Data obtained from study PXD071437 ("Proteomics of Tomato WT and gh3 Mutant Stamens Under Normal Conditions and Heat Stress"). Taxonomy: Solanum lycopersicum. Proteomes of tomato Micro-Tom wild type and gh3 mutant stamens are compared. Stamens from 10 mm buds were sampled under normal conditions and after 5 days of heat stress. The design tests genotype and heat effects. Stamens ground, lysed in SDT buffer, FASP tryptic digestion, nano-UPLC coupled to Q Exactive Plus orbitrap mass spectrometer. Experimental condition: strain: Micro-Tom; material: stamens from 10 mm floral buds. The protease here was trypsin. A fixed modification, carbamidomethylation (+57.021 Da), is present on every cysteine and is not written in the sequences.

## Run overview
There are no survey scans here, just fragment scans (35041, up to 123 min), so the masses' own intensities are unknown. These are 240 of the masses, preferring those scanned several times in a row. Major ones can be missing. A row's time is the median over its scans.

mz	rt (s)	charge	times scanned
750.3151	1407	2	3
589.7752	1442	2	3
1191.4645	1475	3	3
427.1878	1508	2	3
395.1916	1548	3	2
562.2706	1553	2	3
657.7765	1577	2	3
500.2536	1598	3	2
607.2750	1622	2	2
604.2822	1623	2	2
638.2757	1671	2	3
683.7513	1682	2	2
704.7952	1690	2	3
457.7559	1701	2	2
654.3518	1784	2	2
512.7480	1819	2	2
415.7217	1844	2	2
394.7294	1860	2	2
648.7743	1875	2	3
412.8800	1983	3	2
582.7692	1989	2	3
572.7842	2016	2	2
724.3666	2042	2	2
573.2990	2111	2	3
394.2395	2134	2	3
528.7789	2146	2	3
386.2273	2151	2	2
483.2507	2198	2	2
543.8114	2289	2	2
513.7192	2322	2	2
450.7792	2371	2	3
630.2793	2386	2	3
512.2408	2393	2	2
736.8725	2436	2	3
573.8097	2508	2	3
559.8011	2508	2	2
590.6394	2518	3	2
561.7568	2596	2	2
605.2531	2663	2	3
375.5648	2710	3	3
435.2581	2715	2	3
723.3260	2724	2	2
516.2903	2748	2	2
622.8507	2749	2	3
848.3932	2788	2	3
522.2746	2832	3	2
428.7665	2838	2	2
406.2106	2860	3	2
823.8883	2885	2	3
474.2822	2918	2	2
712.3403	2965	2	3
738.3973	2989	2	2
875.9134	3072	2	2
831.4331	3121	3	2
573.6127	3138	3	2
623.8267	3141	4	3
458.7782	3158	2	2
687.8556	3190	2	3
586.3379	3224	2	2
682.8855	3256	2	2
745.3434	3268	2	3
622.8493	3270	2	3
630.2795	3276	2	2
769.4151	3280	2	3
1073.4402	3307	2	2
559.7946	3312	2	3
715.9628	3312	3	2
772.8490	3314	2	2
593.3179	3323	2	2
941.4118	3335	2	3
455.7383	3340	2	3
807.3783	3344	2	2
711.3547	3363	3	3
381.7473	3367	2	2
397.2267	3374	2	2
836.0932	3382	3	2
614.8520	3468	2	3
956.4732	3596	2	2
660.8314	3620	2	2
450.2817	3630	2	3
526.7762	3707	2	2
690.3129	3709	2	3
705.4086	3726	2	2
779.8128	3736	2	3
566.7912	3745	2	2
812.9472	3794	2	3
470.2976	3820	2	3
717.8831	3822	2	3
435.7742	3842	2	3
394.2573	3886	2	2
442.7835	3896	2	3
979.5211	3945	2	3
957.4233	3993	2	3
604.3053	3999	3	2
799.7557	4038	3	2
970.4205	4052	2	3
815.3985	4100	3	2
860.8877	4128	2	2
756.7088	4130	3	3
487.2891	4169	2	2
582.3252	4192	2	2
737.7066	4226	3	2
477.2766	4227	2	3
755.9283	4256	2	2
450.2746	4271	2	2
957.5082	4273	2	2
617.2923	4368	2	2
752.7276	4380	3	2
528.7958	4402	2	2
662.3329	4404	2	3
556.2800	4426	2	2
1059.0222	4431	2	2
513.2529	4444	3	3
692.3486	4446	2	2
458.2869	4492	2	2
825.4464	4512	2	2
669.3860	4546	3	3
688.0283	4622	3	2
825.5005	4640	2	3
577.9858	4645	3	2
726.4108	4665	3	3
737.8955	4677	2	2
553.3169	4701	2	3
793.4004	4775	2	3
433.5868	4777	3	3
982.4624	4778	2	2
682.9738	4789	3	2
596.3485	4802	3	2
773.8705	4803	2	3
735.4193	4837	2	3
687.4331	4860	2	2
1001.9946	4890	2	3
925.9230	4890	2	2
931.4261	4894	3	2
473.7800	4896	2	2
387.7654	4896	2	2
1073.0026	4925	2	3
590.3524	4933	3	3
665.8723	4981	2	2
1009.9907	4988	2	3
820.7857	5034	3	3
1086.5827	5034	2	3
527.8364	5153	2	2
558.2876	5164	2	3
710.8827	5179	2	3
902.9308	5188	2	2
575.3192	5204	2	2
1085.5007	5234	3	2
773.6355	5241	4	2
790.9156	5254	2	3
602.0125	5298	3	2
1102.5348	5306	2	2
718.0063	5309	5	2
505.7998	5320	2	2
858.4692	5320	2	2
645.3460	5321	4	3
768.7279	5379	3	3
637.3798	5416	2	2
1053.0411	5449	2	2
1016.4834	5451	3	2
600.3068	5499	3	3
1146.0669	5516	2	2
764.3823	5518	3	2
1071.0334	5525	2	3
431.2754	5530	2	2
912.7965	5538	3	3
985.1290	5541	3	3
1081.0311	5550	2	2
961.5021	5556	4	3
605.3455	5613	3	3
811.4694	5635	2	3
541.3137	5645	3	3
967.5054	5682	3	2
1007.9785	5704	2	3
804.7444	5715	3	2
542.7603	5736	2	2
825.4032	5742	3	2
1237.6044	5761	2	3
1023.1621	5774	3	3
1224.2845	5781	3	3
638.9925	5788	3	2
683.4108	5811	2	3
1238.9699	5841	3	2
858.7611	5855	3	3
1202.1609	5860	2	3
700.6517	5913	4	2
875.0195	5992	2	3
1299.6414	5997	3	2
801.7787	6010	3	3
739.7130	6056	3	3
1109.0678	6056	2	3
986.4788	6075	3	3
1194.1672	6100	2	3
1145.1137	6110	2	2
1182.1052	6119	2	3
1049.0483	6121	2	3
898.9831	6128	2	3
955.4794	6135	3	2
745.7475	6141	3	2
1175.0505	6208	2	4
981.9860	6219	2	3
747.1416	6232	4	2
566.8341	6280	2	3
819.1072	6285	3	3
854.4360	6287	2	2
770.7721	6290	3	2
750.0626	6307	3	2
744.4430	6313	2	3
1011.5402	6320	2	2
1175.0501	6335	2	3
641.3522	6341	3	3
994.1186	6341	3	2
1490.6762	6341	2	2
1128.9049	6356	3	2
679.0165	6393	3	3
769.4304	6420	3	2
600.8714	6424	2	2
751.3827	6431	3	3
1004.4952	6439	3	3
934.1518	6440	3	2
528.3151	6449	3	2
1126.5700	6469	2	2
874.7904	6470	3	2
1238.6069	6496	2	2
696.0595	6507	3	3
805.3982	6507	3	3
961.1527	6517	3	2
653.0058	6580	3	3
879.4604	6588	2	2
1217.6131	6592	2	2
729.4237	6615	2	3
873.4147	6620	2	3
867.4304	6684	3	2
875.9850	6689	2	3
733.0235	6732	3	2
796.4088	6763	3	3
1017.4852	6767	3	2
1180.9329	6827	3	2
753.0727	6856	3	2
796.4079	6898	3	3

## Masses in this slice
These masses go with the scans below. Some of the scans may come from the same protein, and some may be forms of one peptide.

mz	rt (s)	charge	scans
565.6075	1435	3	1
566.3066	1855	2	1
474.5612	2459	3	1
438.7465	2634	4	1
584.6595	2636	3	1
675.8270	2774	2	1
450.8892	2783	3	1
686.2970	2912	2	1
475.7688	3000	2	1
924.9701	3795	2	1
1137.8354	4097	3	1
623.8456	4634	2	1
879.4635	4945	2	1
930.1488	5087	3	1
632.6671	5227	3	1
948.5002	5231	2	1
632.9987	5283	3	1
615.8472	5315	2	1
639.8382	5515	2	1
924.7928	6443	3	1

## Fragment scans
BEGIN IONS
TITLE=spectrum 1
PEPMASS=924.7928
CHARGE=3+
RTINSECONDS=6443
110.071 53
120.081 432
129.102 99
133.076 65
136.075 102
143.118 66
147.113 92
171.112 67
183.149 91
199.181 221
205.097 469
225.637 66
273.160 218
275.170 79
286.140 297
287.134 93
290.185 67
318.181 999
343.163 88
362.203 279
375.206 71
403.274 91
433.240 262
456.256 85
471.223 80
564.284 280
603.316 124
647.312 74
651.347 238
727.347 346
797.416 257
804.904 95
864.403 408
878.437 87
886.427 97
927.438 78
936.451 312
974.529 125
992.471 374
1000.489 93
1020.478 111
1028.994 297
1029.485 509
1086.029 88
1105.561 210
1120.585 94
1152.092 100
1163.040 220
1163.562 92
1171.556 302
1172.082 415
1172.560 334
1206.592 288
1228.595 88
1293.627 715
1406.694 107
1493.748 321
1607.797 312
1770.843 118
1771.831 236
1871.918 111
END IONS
Match: FGIIGDLGQTYNSLSTLQHYMASGAK (confidence 0.99)
Protein: Purple acid phosphatase (LOC101261339, A0A3Q7I0P8)
Peak identities: 318.181 -> b3; 1293.627 -> y12; 205.097 -> b2; 120.081 -> immonium F; 864.403 -> y8; 992.471 -> y9; 727.347 -> y7; 1493.748 -> y14; 936.451 -> y17(2+); 1607.797 -> y15; 1171.556 -> y22(2+); 1028.994 -> y19(2+); 286.140 -> internal-IGD; 1206.592 -> y11; 564.284 -> y6; 362.203 -> y4; 433.240 -> y5; 1771.831 -> y16 iso1; 1163.040 -> y22-NH3(2+); 1105.561 -> y10; 603.316 -> b6; 1770.843 -> y16; 1020.478 -> y19-NH3(2+); 1871.918 -> y17; 1406.694 -> y13; 136.075 -> immonium Y; 129.102 -> y1-H2O; 1000.489 -> y18(2+); 287.134 -> internal-GQT; 147.113 -> y1; 343.163 -> internal-GDLG; 275.170 -> y3; 927.438 -> y17-H2O(2+); 647.312 -> y12(2+); 171.112 -> internal-GI; 290.185 -> a3; 143.118 -> internal-GI-CO; 110.071 -> immonium H

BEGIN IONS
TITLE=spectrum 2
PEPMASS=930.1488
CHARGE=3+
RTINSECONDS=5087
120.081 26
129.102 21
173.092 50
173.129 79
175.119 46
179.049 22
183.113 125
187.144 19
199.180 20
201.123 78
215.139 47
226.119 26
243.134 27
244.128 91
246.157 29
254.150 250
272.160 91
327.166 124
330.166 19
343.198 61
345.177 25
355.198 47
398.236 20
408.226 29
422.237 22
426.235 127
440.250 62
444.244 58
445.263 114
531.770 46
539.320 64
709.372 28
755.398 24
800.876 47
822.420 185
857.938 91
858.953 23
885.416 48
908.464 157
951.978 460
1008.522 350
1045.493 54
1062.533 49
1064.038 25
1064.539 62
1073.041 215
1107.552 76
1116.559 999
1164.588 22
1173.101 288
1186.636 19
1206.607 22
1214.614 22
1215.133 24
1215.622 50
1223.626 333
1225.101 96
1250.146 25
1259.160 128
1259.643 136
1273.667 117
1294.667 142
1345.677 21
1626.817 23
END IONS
Match: VTAATISELSTAPELLEGTGSLSDNRR (confidence 0.99)
Protein: BOS complex subunit NCLN (LOC101265307, A0A3Q7IZX2)
Peak identities: 1116.559 -> y21(2+); 951.978 -> y18(2+); 1008.522 -> y19(2+); 1223.626 -> y23(2+); 1173.101 -> y22(2+); 254.150 -> b3-H2O; 1073.041 -> y20(2+); 822.420 -> y15(2+); 908.464 -> y17(2+); 1294.667 -> y25(2+); 426.235 -> b5-H2O; 183.113 -> b2-H2O; 445.263 -> y3; 272.160 -> b3; 857.938 -> y16(2+); 244.128 -> internal-TAA; 173.129 -> a2; 201.123 -> b2; 1107.552 -> y21-H2O(2+); 539.320 -> b6-H2O; 1064.539 -> y20-NH3(2+); 343.198 -> b4; 444.244 -> b5; 1045.493 -> y10-NH3; 173.092 -> internal-TA; 1062.533 -> y10; 215.139 -> internal-TI; 531.770 -> y10(2+); 175.119 -> y1; 709.372 -> y13(2+); 243.134 -> internal-EL; 226.119 -> internal-TAA-H2O; 345.177 -> internal-TAAT; 1250.146 -> y24-H2O(2+); 1064.038 -> y20-H2O(2+); 755.398 -> b8-H2O; 1626.817 -> y15-NH3; 1214.614 -> y23-H2O(2+); 1164.588 -> y22-NH3(2+); 330.166 -> internal-ISE; 187.144 -> internal-TI-CO

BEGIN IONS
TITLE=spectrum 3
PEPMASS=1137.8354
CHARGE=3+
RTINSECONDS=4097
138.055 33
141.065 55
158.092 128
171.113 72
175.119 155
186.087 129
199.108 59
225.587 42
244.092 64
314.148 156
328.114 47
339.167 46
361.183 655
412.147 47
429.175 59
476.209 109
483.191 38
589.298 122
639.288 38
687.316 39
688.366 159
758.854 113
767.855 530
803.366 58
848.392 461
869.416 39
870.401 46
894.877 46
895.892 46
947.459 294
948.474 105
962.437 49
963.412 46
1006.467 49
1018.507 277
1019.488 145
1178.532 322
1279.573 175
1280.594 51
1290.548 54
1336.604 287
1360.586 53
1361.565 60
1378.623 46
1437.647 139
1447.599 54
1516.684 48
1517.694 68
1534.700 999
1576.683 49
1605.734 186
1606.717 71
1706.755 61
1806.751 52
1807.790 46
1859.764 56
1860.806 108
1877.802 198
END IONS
Match: NAQDAGVNVHYYEDETAPTGTCAVCVLDGER (confidence 0.99)
Protein: Adenosine kinase (LOC101244800, A0A3Q7HWL8)
Peak identities: 1534.700 -> y14; 361.183 -> y3; 767.855 -> y14(2+); 848.392 -> y7; 1178.532 -> y10; 947.459 -> y8; 1336.604 -> y12; 1018.507 -> y9; 1877.802 -> b17; 1605.734 -> y15; 1279.573 -> y11; 688.366 -> y6; 314.148 -> b3; 175.119 -> y1; 1437.647 -> y13; 186.087 -> b2; 158.092 -> a2; 589.298 -> y5; 758.854 -> y14-H2O(2+); 476.209 -> y4; 171.113 -> internal-AV; 1517.694 -> y14-NH3; 244.092 -> internal-QD; 1706.755 -> y16; 199.108 -> internal-PT; 429.175 -> b4; 803.366 -> y15(2+); 1859.764 -> b17-H2O; 1806.751 -> b16; 1006.467 -> b10; 1576.683 -> b14; 1516.684 -> y14-H2O; 412.147 -> b4-NH3; 1378.623 -> y24(2+); 894.877 -> b16-H2O(2+); 869.416 -> b9; 483.191 -> b5-NH3

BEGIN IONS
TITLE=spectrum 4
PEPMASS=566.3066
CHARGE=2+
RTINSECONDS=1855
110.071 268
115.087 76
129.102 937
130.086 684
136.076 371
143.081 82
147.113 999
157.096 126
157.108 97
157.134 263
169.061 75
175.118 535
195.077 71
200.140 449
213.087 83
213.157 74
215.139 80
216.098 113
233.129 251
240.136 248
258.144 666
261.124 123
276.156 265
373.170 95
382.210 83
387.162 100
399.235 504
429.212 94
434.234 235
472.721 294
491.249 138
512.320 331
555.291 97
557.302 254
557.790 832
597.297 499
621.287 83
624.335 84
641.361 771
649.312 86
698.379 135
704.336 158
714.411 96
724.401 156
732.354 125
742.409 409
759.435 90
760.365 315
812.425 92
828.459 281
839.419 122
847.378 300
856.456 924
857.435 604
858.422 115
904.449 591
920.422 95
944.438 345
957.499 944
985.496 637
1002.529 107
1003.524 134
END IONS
Match: RLEIETNEK (confidence 0.99)
Protein: V-type proton ATPase subunit G (LOC101258944, A0A3Q7G327)
Peak identities: 147.113 -> y1; 957.499 -> y8-H2O; 129.102 -> y1-H2O; 856.456 -> b7; 557.790 -> precursor-NH3(2+); 641.361 -> b5; 130.086 -> y1-NH3; 258.144 -> y2-H2O; 985.496 -> b8; 399.235 -> b3; 742.409 -> b6; 512.320 -> b4; 828.459 -> a7; 276.156 -> y2; 557.302 -> precursor-H2O(2+); 724.401 -> b6-H2O; 491.249 -> y4; 839.419 -> b7-NH3; 216.098 -> internal-TN; 714.411 -> a6; 373.170 -> y3-NH3; 624.335 -> b5-NH3; 382.210 -> b3-NH3

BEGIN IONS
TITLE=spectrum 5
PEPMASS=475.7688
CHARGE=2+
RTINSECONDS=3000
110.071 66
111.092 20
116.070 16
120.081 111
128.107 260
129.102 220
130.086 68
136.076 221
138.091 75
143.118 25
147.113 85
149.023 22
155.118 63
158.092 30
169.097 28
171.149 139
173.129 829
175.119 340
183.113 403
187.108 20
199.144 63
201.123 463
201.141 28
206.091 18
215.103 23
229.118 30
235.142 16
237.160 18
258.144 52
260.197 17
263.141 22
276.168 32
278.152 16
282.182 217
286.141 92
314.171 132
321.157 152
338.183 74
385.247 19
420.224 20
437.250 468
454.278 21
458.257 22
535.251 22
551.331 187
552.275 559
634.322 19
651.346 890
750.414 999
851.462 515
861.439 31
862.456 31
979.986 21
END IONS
Match: VTVVDVYR (confidence 0.99)
Protein: BOS complex subunit NCLN (LOC101265307, A0A3Q7IZX2)
Peak identities: 750.414 -> y6; 651.346 -> y5; 173.129 -> a2; 552.275 -> y4; 851.462 -> y7; 437.250 -> y3; 201.123 -> b2; 183.113 -> b2-H2O; 175.119 -> y1; 136.076 -> immonium Y; 282.182 -> b3-H2O; 321.157 -> y2-NH3; 171.149 -> internal-VV-CO; 314.171 -> internal-VVD; 338.183 -> y2; 199.144 -> internal-VV; 158.092 -> y1-NH3; 215.103 -> internal-VD; 535.251 -> y4-NH3; 263.141 -> internal-VY; 420.224 -> y3-NH3; 187.108 -> internal-VD-CO; 634.322 -> y5-NH3; 235.142 -> internal-VY-CO

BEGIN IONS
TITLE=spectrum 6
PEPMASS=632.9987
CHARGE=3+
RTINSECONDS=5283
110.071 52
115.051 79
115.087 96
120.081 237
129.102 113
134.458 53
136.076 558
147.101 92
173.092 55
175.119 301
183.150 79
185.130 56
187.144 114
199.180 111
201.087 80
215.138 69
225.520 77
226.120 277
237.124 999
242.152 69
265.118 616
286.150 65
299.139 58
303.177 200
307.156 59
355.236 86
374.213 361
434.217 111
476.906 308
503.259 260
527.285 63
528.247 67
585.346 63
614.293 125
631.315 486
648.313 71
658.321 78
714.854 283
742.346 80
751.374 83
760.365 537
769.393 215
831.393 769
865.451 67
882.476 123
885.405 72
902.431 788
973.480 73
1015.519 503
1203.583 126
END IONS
Match: GGQN[Deamidated]GIQLLLAAEQEAQR (confidence 0.95)
Protein: V-type proton ATPase subunit G (LOC101258944, A0A3Q7G327)
Peak identities: 902.431 -> y8; 831.393 -> y7; 760.365 -> y6; 1015.519 -> y9; 631.315 -> y5; 374.213 -> y3; 175.119 -> y1; 503.259 -> y4; 769.393 -> b8; 303.177 -> y2; 614.293 -> y5-NH3; 882.476 -> b9; 355.236 -> internal-IQL; 751.374 -> b8-H2O; 742.346 -> y6-H2O; 201.087 -> internal-AE; 115.051 -> b2; 885.405 -> y8-NH3; 242.152 -> internal-IQ; 865.451 -> b9-NH3; 528.247 -> b6; 286.150 -> y2-NH3; 307.156 -> y5-H2O(2+); 185.130 -> internal-LA; 173.092 -> internal-AE-CO

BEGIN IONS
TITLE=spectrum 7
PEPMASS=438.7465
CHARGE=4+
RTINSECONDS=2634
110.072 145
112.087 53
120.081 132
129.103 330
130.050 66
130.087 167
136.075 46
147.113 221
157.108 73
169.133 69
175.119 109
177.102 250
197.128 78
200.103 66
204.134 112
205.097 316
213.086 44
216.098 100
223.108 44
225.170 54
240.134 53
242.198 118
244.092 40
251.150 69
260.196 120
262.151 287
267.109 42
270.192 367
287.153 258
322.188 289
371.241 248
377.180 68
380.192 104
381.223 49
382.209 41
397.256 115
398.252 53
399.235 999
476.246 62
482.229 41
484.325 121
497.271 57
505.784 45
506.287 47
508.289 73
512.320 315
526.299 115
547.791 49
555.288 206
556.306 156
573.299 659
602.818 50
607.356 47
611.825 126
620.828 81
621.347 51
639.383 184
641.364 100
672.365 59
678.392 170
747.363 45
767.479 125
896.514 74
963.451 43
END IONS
Compared with scan 4, the neutral mass is about 620.36 Da heavier. Recurring here: that scan's b3, b4, b5 and y1. Moved by the same mass: scan 4's y2 to 896.514 (y7 here).
Match: RLEIETNEKIEHLK (confidence 0.99)
Protein: V-type proton ATPase subunit G (LOC101258944, A0A3Q7G327)
Peak identities: 399.235 -> b3; 270.192 -> b2; 129.103 -> y1-H2O; 512.320 -> b4; 371.241 -> a3; 147.113 -> y1; 639.383 -> y5; 130.087 -> y1-NH3; 556.306 -> y9(2+); 110.072 -> immonium H; 611.825 -> y10-H2O(2+); 767.479 -> y6; 484.325 -> a4; 260.196 -> y2; 242.198 -> a2; 526.299 -> y4; 397.256 -> y3; 380.192 -> internal-IEH; 216.098 -> internal-TN; 641.364 -> b5; 620.828 -> y10(2+); 896.514 -> y7; 508.289 -> y4-H2O; 251.150 -> internal-HL; 497.271 -> y8-NH3(2+); 112.087 -> immonium R-NH3; 381.223 -> b3-H2O; 547.791 -> y9-NH3(2+); 506.287 -> y8(2+) iso1; 505.784 -> y8(2+); 267.109 -> internal-EH; 382.209 -> b3-NH3; 244.092 -> internal-NE
Apparently also in the isolation window: GFVPVDSR (2+), giving 175.119 -> y1; 205.097 -> b2; 262.151 -> y2; 377.180 -> y3; 476.246 -> y4; 573.299 -> y5; 672.365 -> y6

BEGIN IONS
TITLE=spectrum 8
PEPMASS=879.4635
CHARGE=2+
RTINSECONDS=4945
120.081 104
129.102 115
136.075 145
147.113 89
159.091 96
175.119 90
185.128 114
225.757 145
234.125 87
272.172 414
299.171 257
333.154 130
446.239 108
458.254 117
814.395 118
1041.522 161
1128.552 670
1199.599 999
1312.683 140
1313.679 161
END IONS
Match: IANFLASNLNQNWPR (confidence 0.90)
Protein: Nuclear pore protein (LOC101262406, A0A3Q7G255)
Peak identities: 1199.599 -> y10; 1128.552 -> y9; 272.172 -> y2; 299.171 -> b3; 1041.522 -> y8; 1313.679 -> y11 iso1; 1312.683 -> y11; 333.154 -> internal-ANF; 814.395 -> y6; 458.254 -> y3; 185.128 -> b2; 446.239 -> b4; 120.081 -> immonium F; 159.091 -> immonium W; 175.119 -> y1

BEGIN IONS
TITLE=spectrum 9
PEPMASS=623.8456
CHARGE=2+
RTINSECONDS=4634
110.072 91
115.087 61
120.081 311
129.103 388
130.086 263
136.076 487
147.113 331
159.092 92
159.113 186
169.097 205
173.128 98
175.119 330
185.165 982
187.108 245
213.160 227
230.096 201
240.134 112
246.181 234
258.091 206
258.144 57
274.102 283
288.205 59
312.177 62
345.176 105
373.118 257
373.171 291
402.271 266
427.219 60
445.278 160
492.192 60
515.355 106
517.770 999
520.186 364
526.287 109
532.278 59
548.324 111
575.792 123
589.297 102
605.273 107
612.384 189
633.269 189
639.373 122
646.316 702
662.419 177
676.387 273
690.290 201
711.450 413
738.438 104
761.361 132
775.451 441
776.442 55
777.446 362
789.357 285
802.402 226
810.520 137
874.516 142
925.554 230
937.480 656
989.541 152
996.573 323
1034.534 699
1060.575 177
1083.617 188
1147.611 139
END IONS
Match: VSADVVQM[Oxidation]LLR (confidence 0.99)
Protein: V-type proton ATPase subunit G (LOC101258944, A0A3Q7G327)
Peak identities: 775.451 -> y6; 711.450 -> y6-CH4SO; 175.119 -> y1; 373.171 -> b4; 676.387 -> y5; 187.108 -> b2; 169.097 -> b2-H2O; 612.384 -> y5-CH4SO; 1083.617 -> y10-CH4SO; 159.113 -> a2; 1060.575 -> y9; 989.541 -> y8; 874.516 -> y7; 1147.611 -> y10; 810.520 -> y7-CH4SO; 240.134 -> b3-H2O; 548.324 -> y4; 345.176 -> a4; 288.205 -> y2; 258.144 -> b3

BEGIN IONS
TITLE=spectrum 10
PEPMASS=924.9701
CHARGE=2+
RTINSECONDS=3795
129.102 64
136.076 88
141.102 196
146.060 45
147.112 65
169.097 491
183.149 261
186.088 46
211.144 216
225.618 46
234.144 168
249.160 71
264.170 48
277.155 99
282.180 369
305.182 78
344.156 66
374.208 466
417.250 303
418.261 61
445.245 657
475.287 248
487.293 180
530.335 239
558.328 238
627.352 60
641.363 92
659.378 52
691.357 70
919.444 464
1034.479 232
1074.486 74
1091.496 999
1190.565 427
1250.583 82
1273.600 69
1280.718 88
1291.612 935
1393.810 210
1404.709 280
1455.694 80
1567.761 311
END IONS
Match: APIYITVGDGGNSEGLASK (confidence 0.99)
Protein: Purple acid phosphatase (LOC101261339, A0A3Q7I0P8)
Peak identities: 1091.496 -> y12; 1291.612 -> y14; 445.245 -> b4; 169.097 -> b2; 374.208 -> internal-PIY; 919.444 -> y10; 1190.565 -> y13; 282.180 -> b3; 1567.761 -> y16; 417.250 -> a4; 1404.709 -> y15; 183.149 -> internal-PI-CO; 475.287 -> y5; 530.335 -> a5; 558.328 -> b5; 1034.479 -> y11; 211.144 -> internal-PI; 141.102 -> a2; 487.293 -> internal-PIYI; 234.144 -> y2; 277.155 -> internal-IY; 641.363 -> b6-H2O; 136.076 -> immonium Y; 305.182 -> y3; 1074.486 -> y12-NH3; 249.160 -> internal-IY-CO; 691.357 -> y7; 1273.600 -> y14-H2O; 147.112 -> y1; 129.102 -> y1-H2O; 418.261 -> y4; 659.378 -> b6; 264.170 -> b3-H2O

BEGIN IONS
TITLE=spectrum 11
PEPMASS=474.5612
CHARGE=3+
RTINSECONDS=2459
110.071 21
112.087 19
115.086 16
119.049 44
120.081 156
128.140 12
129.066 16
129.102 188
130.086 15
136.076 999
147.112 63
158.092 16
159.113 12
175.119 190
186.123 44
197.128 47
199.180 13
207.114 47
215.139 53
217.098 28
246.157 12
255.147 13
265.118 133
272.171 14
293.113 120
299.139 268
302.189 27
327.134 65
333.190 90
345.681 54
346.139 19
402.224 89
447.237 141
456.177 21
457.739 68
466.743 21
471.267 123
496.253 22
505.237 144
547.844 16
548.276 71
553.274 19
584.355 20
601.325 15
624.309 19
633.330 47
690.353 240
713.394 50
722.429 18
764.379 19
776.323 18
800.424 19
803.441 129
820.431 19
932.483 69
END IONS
Match: YYYEIGKGDSAR (confidence 0.99)
Protein: Purple acid phosphatase (LOC101261339, A0A3Q7I0P8)
Peak identities: 136.076 -> immonium Y; 299.139 -> a2; 690.353 -> y7; 175.119 -> y1; 505.237 -> y5; 265.118 -> internal-YE-CO; 803.441 -> y8; 293.113 -> internal-YE; 333.190 -> y3; 402.224 -> y8(2+); 548.276 -> y10(2+); 932.483 -> y9; 457.739 -> y9-H2O(2+); 327.134 -> b2; 345.681 -> y7(2+); 633.330 -> y6; 186.123 -> internal-GK; 466.743 -> y9(2+); 456.177 -> internal-YYE; 112.087 -> immonium R-NH3; 158.092 -> y1-NH3; 246.157 -> y2

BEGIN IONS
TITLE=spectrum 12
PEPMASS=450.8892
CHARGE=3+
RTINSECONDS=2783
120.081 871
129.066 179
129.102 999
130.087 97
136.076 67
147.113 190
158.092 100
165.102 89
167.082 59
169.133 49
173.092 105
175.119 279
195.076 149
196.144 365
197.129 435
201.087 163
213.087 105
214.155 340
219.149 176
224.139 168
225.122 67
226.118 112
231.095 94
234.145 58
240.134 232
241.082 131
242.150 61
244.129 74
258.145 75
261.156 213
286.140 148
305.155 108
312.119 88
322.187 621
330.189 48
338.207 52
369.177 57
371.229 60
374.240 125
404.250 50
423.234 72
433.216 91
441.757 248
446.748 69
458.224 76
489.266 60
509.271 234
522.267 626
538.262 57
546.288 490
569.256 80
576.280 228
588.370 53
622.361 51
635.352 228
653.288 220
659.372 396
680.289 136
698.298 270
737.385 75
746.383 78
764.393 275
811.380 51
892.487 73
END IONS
Match: EEAEKEIAEFR (confidence 0.99)
Protein: V-type proton ATPase subunit G (LOC101258944, A0A3Q7G327)
Peak identities: 120.081 -> immonium F; 522.267 -> y4; 322.187 -> y2; 175.119 -> y1; 764.393 -> y6; 698.298 -> b6-H2O; 635.352 -> y5; 241.082 -> b2-H2O; 226.118 -> y3(2+); 158.092 -> y1-NH3; 231.095 -> a2; 433.216 -> y3-H2O; 312.119 -> b3-H2O; 569.256 -> b5-H2O; 746.383 -> y6-H2O; 458.224 -> internal-EAEK; 892.487 -> y7; 446.748 -> y7(2+); 371.229 -> internal-KEI; 811.380 -> b7-H2O
Apparently also in the isolation window: QILGDLNK (2+), giving 147.113 -> y1; 242.150 -> b2; 261.156 -> y2; 374.240 -> y3; 489.266 -> y4; 546.288 -> y5; 659.372 -> y6

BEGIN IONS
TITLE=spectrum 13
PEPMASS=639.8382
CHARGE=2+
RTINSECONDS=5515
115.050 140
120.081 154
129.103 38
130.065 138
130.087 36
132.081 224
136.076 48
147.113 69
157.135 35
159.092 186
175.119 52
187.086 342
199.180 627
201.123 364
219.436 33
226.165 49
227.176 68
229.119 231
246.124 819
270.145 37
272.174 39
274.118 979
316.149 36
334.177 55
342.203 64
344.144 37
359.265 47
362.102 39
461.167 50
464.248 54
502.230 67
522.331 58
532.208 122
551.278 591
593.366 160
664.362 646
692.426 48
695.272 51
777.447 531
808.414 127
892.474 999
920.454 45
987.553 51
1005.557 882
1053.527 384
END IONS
Match: SWLDLLSTTSR (confidence 0.99)
Protein: BOS complex subunit NCLN (LOC101265307, A0A3Q7IZX2)
Peak identities: 892.474 -> y8; 274.118 -> b2; 1005.557 -> y9; 246.124 -> a2; 664.362 -> y6; 199.180 -> internal-LL-CO; 551.278 -> y5; 777.447 -> y7; 201.123 -> internal-LS; 229.119 -> internal-LD; 159.092 -> immonium W; 227.176 -> internal-LL; 502.230 -> b4; 342.203 -> internal-LDL; 464.248 -> y4; 175.119 -> y1; 987.553 -> y9-H2O

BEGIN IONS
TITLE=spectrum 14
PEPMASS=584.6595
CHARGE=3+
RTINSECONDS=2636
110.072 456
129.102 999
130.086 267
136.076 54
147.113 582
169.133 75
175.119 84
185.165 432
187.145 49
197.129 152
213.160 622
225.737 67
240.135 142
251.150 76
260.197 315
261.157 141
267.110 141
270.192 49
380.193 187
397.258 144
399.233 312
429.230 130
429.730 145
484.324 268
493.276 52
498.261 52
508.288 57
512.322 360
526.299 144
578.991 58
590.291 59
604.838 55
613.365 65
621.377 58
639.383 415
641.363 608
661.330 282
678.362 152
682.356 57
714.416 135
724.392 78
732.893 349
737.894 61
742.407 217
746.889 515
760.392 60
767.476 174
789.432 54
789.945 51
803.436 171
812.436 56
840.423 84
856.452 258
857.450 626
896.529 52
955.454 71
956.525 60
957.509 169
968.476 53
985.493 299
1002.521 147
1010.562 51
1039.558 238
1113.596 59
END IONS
Same neutral mass as scan 7, in a different charge state and at about the same time. Recurring here: that scan's b5, y1, y2, y3, y4, y5, y6 and y7.
Match: RLEIETNEKIEHLK (confidence 0.99)
Protein: V-type proton ATPase subunit G (LOC101258944, A0A3Q7G327)
Peak identities: 129.102 -> y1-H2O; 641.363 -> b5; 147.113 -> y1; 746.889 -> b12(2+); 110.072 -> immonium H; 639.383 -> y5; 512.322 -> b4; 732.893 -> y12-H2O(2+); 260.197 -> y2; 399.233 -> b3; 985.493 -> b8; 484.324 -> a4; 130.086 -> y1-NH3; 856.452 -> b7; 742.407 -> b6; 380.193 -> internal-IEH; 767.476 -> y6; 803.436 -> b13(2+); 678.362 -> b11(2+); 397.258 -> y3; 526.299 -> y4; 267.110 -> internal-EH; 714.416 -> a6; 724.392 -> b6-H2O; 251.150 -> internal-HL; 613.365 -> a5; 737.894 -> b12-H2O(2+); 1113.596 -> b9; 578.991 -> precursor-NH3(3+); 621.377 -> y5-H2O; 508.288 -> y4-H2O; 604.838 -> b10-H2O(2+); 789.432 -> y13-H2O(2+); 968.476 -> b8-NH3; 896.529 -> y7; 493.276 -> internal-IEHL; 1010.562 -> y8; 270.192 -> b2

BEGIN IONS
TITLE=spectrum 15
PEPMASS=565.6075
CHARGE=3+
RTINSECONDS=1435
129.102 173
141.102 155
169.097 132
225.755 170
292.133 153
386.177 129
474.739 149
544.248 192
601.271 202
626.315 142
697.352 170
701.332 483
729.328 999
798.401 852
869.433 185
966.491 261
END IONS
Match: RNDASGQPATATTGGYK (confidence 0.99)
Protein: BOS complex subunit NCLN (LOC101265307, A0A3Q7IZX2)
Peak identities: 729.328 -> b7; 798.401 -> y8; 701.332 -> a7; 966.491 -> y10; 601.271 -> b6; 544.248 -> b5; 869.433 -> y9; 129.102 -> y1-H2O; 697.352 -> y7; 141.102 -> internal-PA-CO; 292.133 -> b6-H2O(2+); 474.739 -> y10-H2O(2+); 626.315 -> y6; 169.097 -> internal-PA; 386.177 -> b3

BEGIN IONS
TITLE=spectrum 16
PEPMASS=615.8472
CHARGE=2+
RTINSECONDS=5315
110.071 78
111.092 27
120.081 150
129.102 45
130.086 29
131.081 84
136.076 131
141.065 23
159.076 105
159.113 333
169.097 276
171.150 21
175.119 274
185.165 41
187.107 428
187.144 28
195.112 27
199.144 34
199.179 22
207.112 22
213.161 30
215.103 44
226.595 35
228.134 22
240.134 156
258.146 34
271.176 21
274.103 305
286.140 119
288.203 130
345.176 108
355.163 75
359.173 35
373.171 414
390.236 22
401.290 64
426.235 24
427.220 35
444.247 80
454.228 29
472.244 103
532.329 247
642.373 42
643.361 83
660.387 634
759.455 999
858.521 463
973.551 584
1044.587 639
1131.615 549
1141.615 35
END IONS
Against scan 9, this peptide measures about 16.00 Da lighter. Recurring here: that scan's b2, b3, b4, y1 and y2. Shifted by that mass: scan 9's y4 to 532.329, y5 to 660.387, y6 to 759.455, y7 to 858.521, y8 to 973.551.
Match: VSADVVQMLLR (confidence 0.99)
Protein: V-type proton ATPase subunit G (LOC101258944, A0A3Q7G327)
Peak identities: 759.455 -> y6; 1044.587 -> y9; 660.387 -> y5; 973.551 -> y8; 1131.615 -> y10; 858.521 -> y7; 187.107 -> b2; 373.171 -> b4; 159.113 -> a2; 274.103 -> internal-SAD; 169.097 -> b2-H2O; 175.119 -> y1; 532.329 -> y4; 240.134 -> b3-H2O; 288.203 -> y2; 286.140 -> internal-ADV; 345.176 -> a4; 159.076 -> internal-SA; 472.244 -> b5; 131.081 -> internal-SA-CO; 643.361 -> y5-NH3; 444.247 -> a5; 355.163 -> b4-H2O; 401.290 -> y3; 215.103 -> internal-DV; 359.173 -> internal-VQM; 199.144 -> internal-VV; 258.146 -> b3; 454.228 -> b5-H2O; 141.065 -> internal-SA-H2O; 228.134 -> internal-VQ; 171.150 -> internal-VV-CO; 271.176 -> y2-NH3

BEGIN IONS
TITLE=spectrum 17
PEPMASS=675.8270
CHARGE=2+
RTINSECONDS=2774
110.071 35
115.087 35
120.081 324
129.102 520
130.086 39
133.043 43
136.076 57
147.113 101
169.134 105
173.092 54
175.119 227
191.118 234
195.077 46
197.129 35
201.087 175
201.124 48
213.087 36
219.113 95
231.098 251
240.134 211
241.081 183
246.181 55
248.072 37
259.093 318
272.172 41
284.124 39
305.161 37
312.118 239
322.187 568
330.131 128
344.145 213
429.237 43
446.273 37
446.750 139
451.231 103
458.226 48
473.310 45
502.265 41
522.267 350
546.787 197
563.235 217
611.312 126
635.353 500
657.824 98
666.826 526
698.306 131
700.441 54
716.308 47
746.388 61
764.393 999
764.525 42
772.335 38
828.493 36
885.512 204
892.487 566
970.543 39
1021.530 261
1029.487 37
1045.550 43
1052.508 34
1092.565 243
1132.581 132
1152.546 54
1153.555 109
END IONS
Same neutral mass as scan 12, in a different charge state and at about the same time. The peaks in common include that scan's y1, y2, y4, y5, y6, y7 and y7(2+).
Match: EEAEKEIAEFR (confidence 0.90)
Protein: V-type proton ATPase subunit G (LOC101258944, A0A3Q7G327)
Peak identities: 764.393 -> y6; 322.187 -> y2; 892.487 -> y7; 666.826 -> precursor-H2O(2+); 635.353 -> y5; 522.267 -> y4; 120.081 -> immonium F; 259.093 -> b2; 1021.530 -> y8; 231.098 -> a2; 1092.565 -> y9; 312.118 -> b3-H2O; 175.119 -> y1; 546.787 -> y9(2+); 241.081 -> b2-H2O; 201.087 -> internal-EA; 446.750 -> y7(2+); 698.306 -> b6-H2O; 330.131 -> b3; 611.312 -> y10(2+); 451.231 -> y3; 746.388 -> y6-H2O; 173.092 -> internal-EA-CO; 458.226 -> internal-EAEK; 716.308 -> b6; 502.265 -> y8-H2O(2+); 305.161 -> y2-NH3

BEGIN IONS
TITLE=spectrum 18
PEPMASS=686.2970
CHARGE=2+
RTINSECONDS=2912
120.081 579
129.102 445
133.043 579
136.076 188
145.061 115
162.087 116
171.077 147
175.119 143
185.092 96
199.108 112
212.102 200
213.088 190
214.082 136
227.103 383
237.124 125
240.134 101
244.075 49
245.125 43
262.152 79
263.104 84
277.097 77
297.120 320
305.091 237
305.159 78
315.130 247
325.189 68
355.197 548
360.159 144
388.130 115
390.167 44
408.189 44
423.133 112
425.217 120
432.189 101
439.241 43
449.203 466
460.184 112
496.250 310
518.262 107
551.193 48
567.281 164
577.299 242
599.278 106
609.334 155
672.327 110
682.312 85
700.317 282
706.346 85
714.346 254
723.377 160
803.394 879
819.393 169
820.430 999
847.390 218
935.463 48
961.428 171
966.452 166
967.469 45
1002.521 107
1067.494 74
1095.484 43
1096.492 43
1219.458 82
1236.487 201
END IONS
Match: SGCTYPEKPDFA (confidence 0.99)
Protein: Adenosine kinase (LOC101244800, A0A3Q7HWL8)
Peak identities: 803.394 -> y7; 120.081 -> immonium F; 133.043 -> immonium C(cam); 355.197 -> internal-PEK; 449.203 -> y4; 714.346 -> internal-PEKPDF; 577.299 -> y5; 305.091 -> b3; 136.076 -> immonium Y; 966.452 -> y8; 237.124 -> y2; 388.130 -> b4-H2O; 145.061 -> b2; 518.262 -> internal-YPEK; 706.346 -> y6; 277.097 -> a3; 1067.494 -> y9; 551.193 -> b5-H2O; 390.167 -> internal-YPE

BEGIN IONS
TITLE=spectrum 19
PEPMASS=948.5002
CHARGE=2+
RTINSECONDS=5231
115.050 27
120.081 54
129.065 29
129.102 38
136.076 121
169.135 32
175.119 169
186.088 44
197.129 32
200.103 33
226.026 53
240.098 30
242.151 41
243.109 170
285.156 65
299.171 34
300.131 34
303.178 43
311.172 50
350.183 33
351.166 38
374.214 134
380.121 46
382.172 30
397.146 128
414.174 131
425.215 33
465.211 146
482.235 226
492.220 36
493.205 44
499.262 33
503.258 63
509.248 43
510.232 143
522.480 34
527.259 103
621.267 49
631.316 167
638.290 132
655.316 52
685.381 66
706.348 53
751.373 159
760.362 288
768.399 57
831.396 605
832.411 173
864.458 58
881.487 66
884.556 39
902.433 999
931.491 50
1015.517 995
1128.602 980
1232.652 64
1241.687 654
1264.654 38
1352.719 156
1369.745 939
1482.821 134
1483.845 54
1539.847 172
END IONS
Relative to scan 6, this peptide measures about 0.99 Da lighter. Shared peaks include scan 6's y2, y3, y4, y5, y6, y7, y8 and y9. Shifted by that mass: that scan's b6 to 527.259, b8 to 768.399, b9 to 881.487.
Match: GGQNGIQLLLAAEQEAQR (confidence 0.99)
Protein: V-type proton ATPase subunit G (LOC101258944, A0A3Q7G327)
Peak identities: 902.433 -> y8; 1015.517 -> y9; 1128.602 -> y10; 1369.745 -> y12; 1241.687 -> y11; 831.396 -> y7; 760.362 -> y6; 1539.847 -> y14; 243.109 -> b3; 175.119 -> y1; 631.316 -> y5; 751.373 -> b8-NH3; 1352.719 -> y12-NH3; 510.232 -> b6-NH3; 374.214 -> y3; 1482.821 -> y13; 638.290 -> b7-NH3; 414.174 -> b5; 397.146 -> b5-NH3; 527.259 -> b6; 881.487 -> b9; 685.381 -> y12(2+); 285.156 -> internal-NGI; 503.258 -> y4; 864.458 -> b9-NH3; 768.399 -> b8; 655.316 -> b7; 186.088 -> internal-GQ; 303.178 -> y2; 509.248 -> b6-H2O; 242.151 -> internal-IQ; 299.171 -> internal-GIQ; 300.131 -> internal-GQN; 200.103 -> internal-AQ; 499.262 -> y9-H2O(2+); 115.050 -> b2

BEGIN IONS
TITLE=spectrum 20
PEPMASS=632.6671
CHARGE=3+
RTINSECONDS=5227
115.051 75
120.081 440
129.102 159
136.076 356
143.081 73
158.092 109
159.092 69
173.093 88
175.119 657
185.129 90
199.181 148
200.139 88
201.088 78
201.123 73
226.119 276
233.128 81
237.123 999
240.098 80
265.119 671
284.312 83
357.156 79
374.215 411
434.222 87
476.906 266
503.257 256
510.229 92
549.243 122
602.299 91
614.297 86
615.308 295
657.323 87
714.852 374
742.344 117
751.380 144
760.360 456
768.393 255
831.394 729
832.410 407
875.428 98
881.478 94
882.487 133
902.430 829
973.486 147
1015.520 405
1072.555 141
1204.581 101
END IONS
Same neutral mass as scan 19, at another charge and at about the same time. The peaks in common include that scan's b9, y1, y3, y4, y6, y7, y8 and y9.
Match: GGQNGIQLLLAAEQEAQR (confidence 0.99)
Protein: V-type proton ATPase subunit G (LOC101258944, A0A3Q7G327)
Peak identities: 902.430 -> y8; 831.394 -> y7; 175.119 -> y1; 760.360 -> y6; 374.215 -> y3; 1015.520 -> y9; 503.257 -> y4; 768.393 -> b8; 751.380 -> b8-NH3; 882.487 -> y16-H2O(2+); 742.344 -> y6-H2O; 158.092 -> y1-NH3; 881.478 -> b9; 510.229 -> b6-NH3; 185.129 -> internal-LA; 173.093 -> internal-AE-CO; 614.297 -> y5-NH3; 357.156 -> b4; 201.088 -> internal-AE; 115.051 -> b2; 143.081 -> internal-AA

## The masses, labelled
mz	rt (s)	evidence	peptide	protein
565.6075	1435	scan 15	RNDASGQPATATTGGYK	BOS complex subunit NCLN (A0A3Q7IZX2)
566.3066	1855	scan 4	RLEIETNEK	V-type proton ATPase subunit G (A0A3Q7G327)
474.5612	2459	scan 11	YYYEIGKGDSAR	Purple acid phosphatase (A0A3Q7I0P8)
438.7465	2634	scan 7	RLEIETNEKIEHLK	V-type proton ATPase subunit G (A0A3Q7G327)
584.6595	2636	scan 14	RLEIETNEKIEHLK	V-type proton ATPase subunit G (A0A3Q7G327)
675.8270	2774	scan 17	EEAEKEIAEFR	V-type proton ATPase subunit G (A0A3Q7G327)
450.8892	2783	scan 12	EEAEKEIAEFR	V-type proton ATPase subunit G (A0A3Q7G327)
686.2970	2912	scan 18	SGCTYPEKPDFA	Adenosine kinase (A0A3Q7HWL8)
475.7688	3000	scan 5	VTVVDVYR	BOS complex subunit NCLN (A0A3Q7IZX2)
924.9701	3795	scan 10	APIYITVGDGGNSEGLASK	Purple acid phosphatase (A0A3Q7I0P8)
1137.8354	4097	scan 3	NAQDAGVNVHYYEDETAPTGTCAVCVLDGER	Adenosine kinase (A0A3Q7HWL8)
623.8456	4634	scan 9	VSADVVQM[Oxidation]LLR	V-type proton ATPase subunit G (A0A3Q7G327)
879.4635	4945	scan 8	IANFLASNLNQNWPR	Nuclear pore protein (A0A3Q7G255)
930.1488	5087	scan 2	VTAATISELSTAPELLEGTGSLSDNRR	BOS complex subunit NCLN (A0A3Q7IZX2)
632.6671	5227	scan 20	GGQNGIQLLLAAEQEAQR	V-type proton ATPase subunit G (A0A3Q7G327)
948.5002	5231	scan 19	GGQNGIQLLLAAEQEAQR	V-type proton ATPase subunit G (A0A3Q7G327)
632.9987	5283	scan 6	GGQN[Deamidated]GIQLLLAAEQEAQR	V-type proton ATPase subunit G (A0A3Q7G327)
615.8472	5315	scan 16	VSADVVQMLLR	V-type proton ATPase subunit G (A0A3Q7G327)
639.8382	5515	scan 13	SWLDLLSTTSR	BOS complex subunit NCLN (A0A3Q7IZX2)
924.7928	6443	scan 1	FGIIGDLGQTYNSLSTLQHYMASGAK	Purple acid phosphatase (A0A3Q7I0P8)

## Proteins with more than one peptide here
- Scans 1, 10 and 11: 3 peptides of Purple acid phosphatase (LOC101261339, A0A3Q7I0P8). These scans cover residues 127-138, 156-181 and 378-396 of its 477 residues.
- Scans 2, 5, 13 and 15: 4 peptides of BOS complex subunit NCLN (LOC101265307, A0A3Q7IZX2). These scans cover residues 35-42, 171-187, 379-405 and 453-463 of its 564 residues.
- Scans 3 and 18: 2 peptides of Adenosine kinase (LOC101244800, A0A3Q7HWL8). These scans cover residues 99-129 and 329-340 of its 340 residues.
- Scans 4, 6, 7, 9, 12, 14, 16, 17, 19 and 20: 5 peptides of V-type proton ATPase subunit G (LOC101258944, A0A3Q7G327). These scans cover residues 6-23, 41-51, 75-88 and 94-104 of its 111 residues.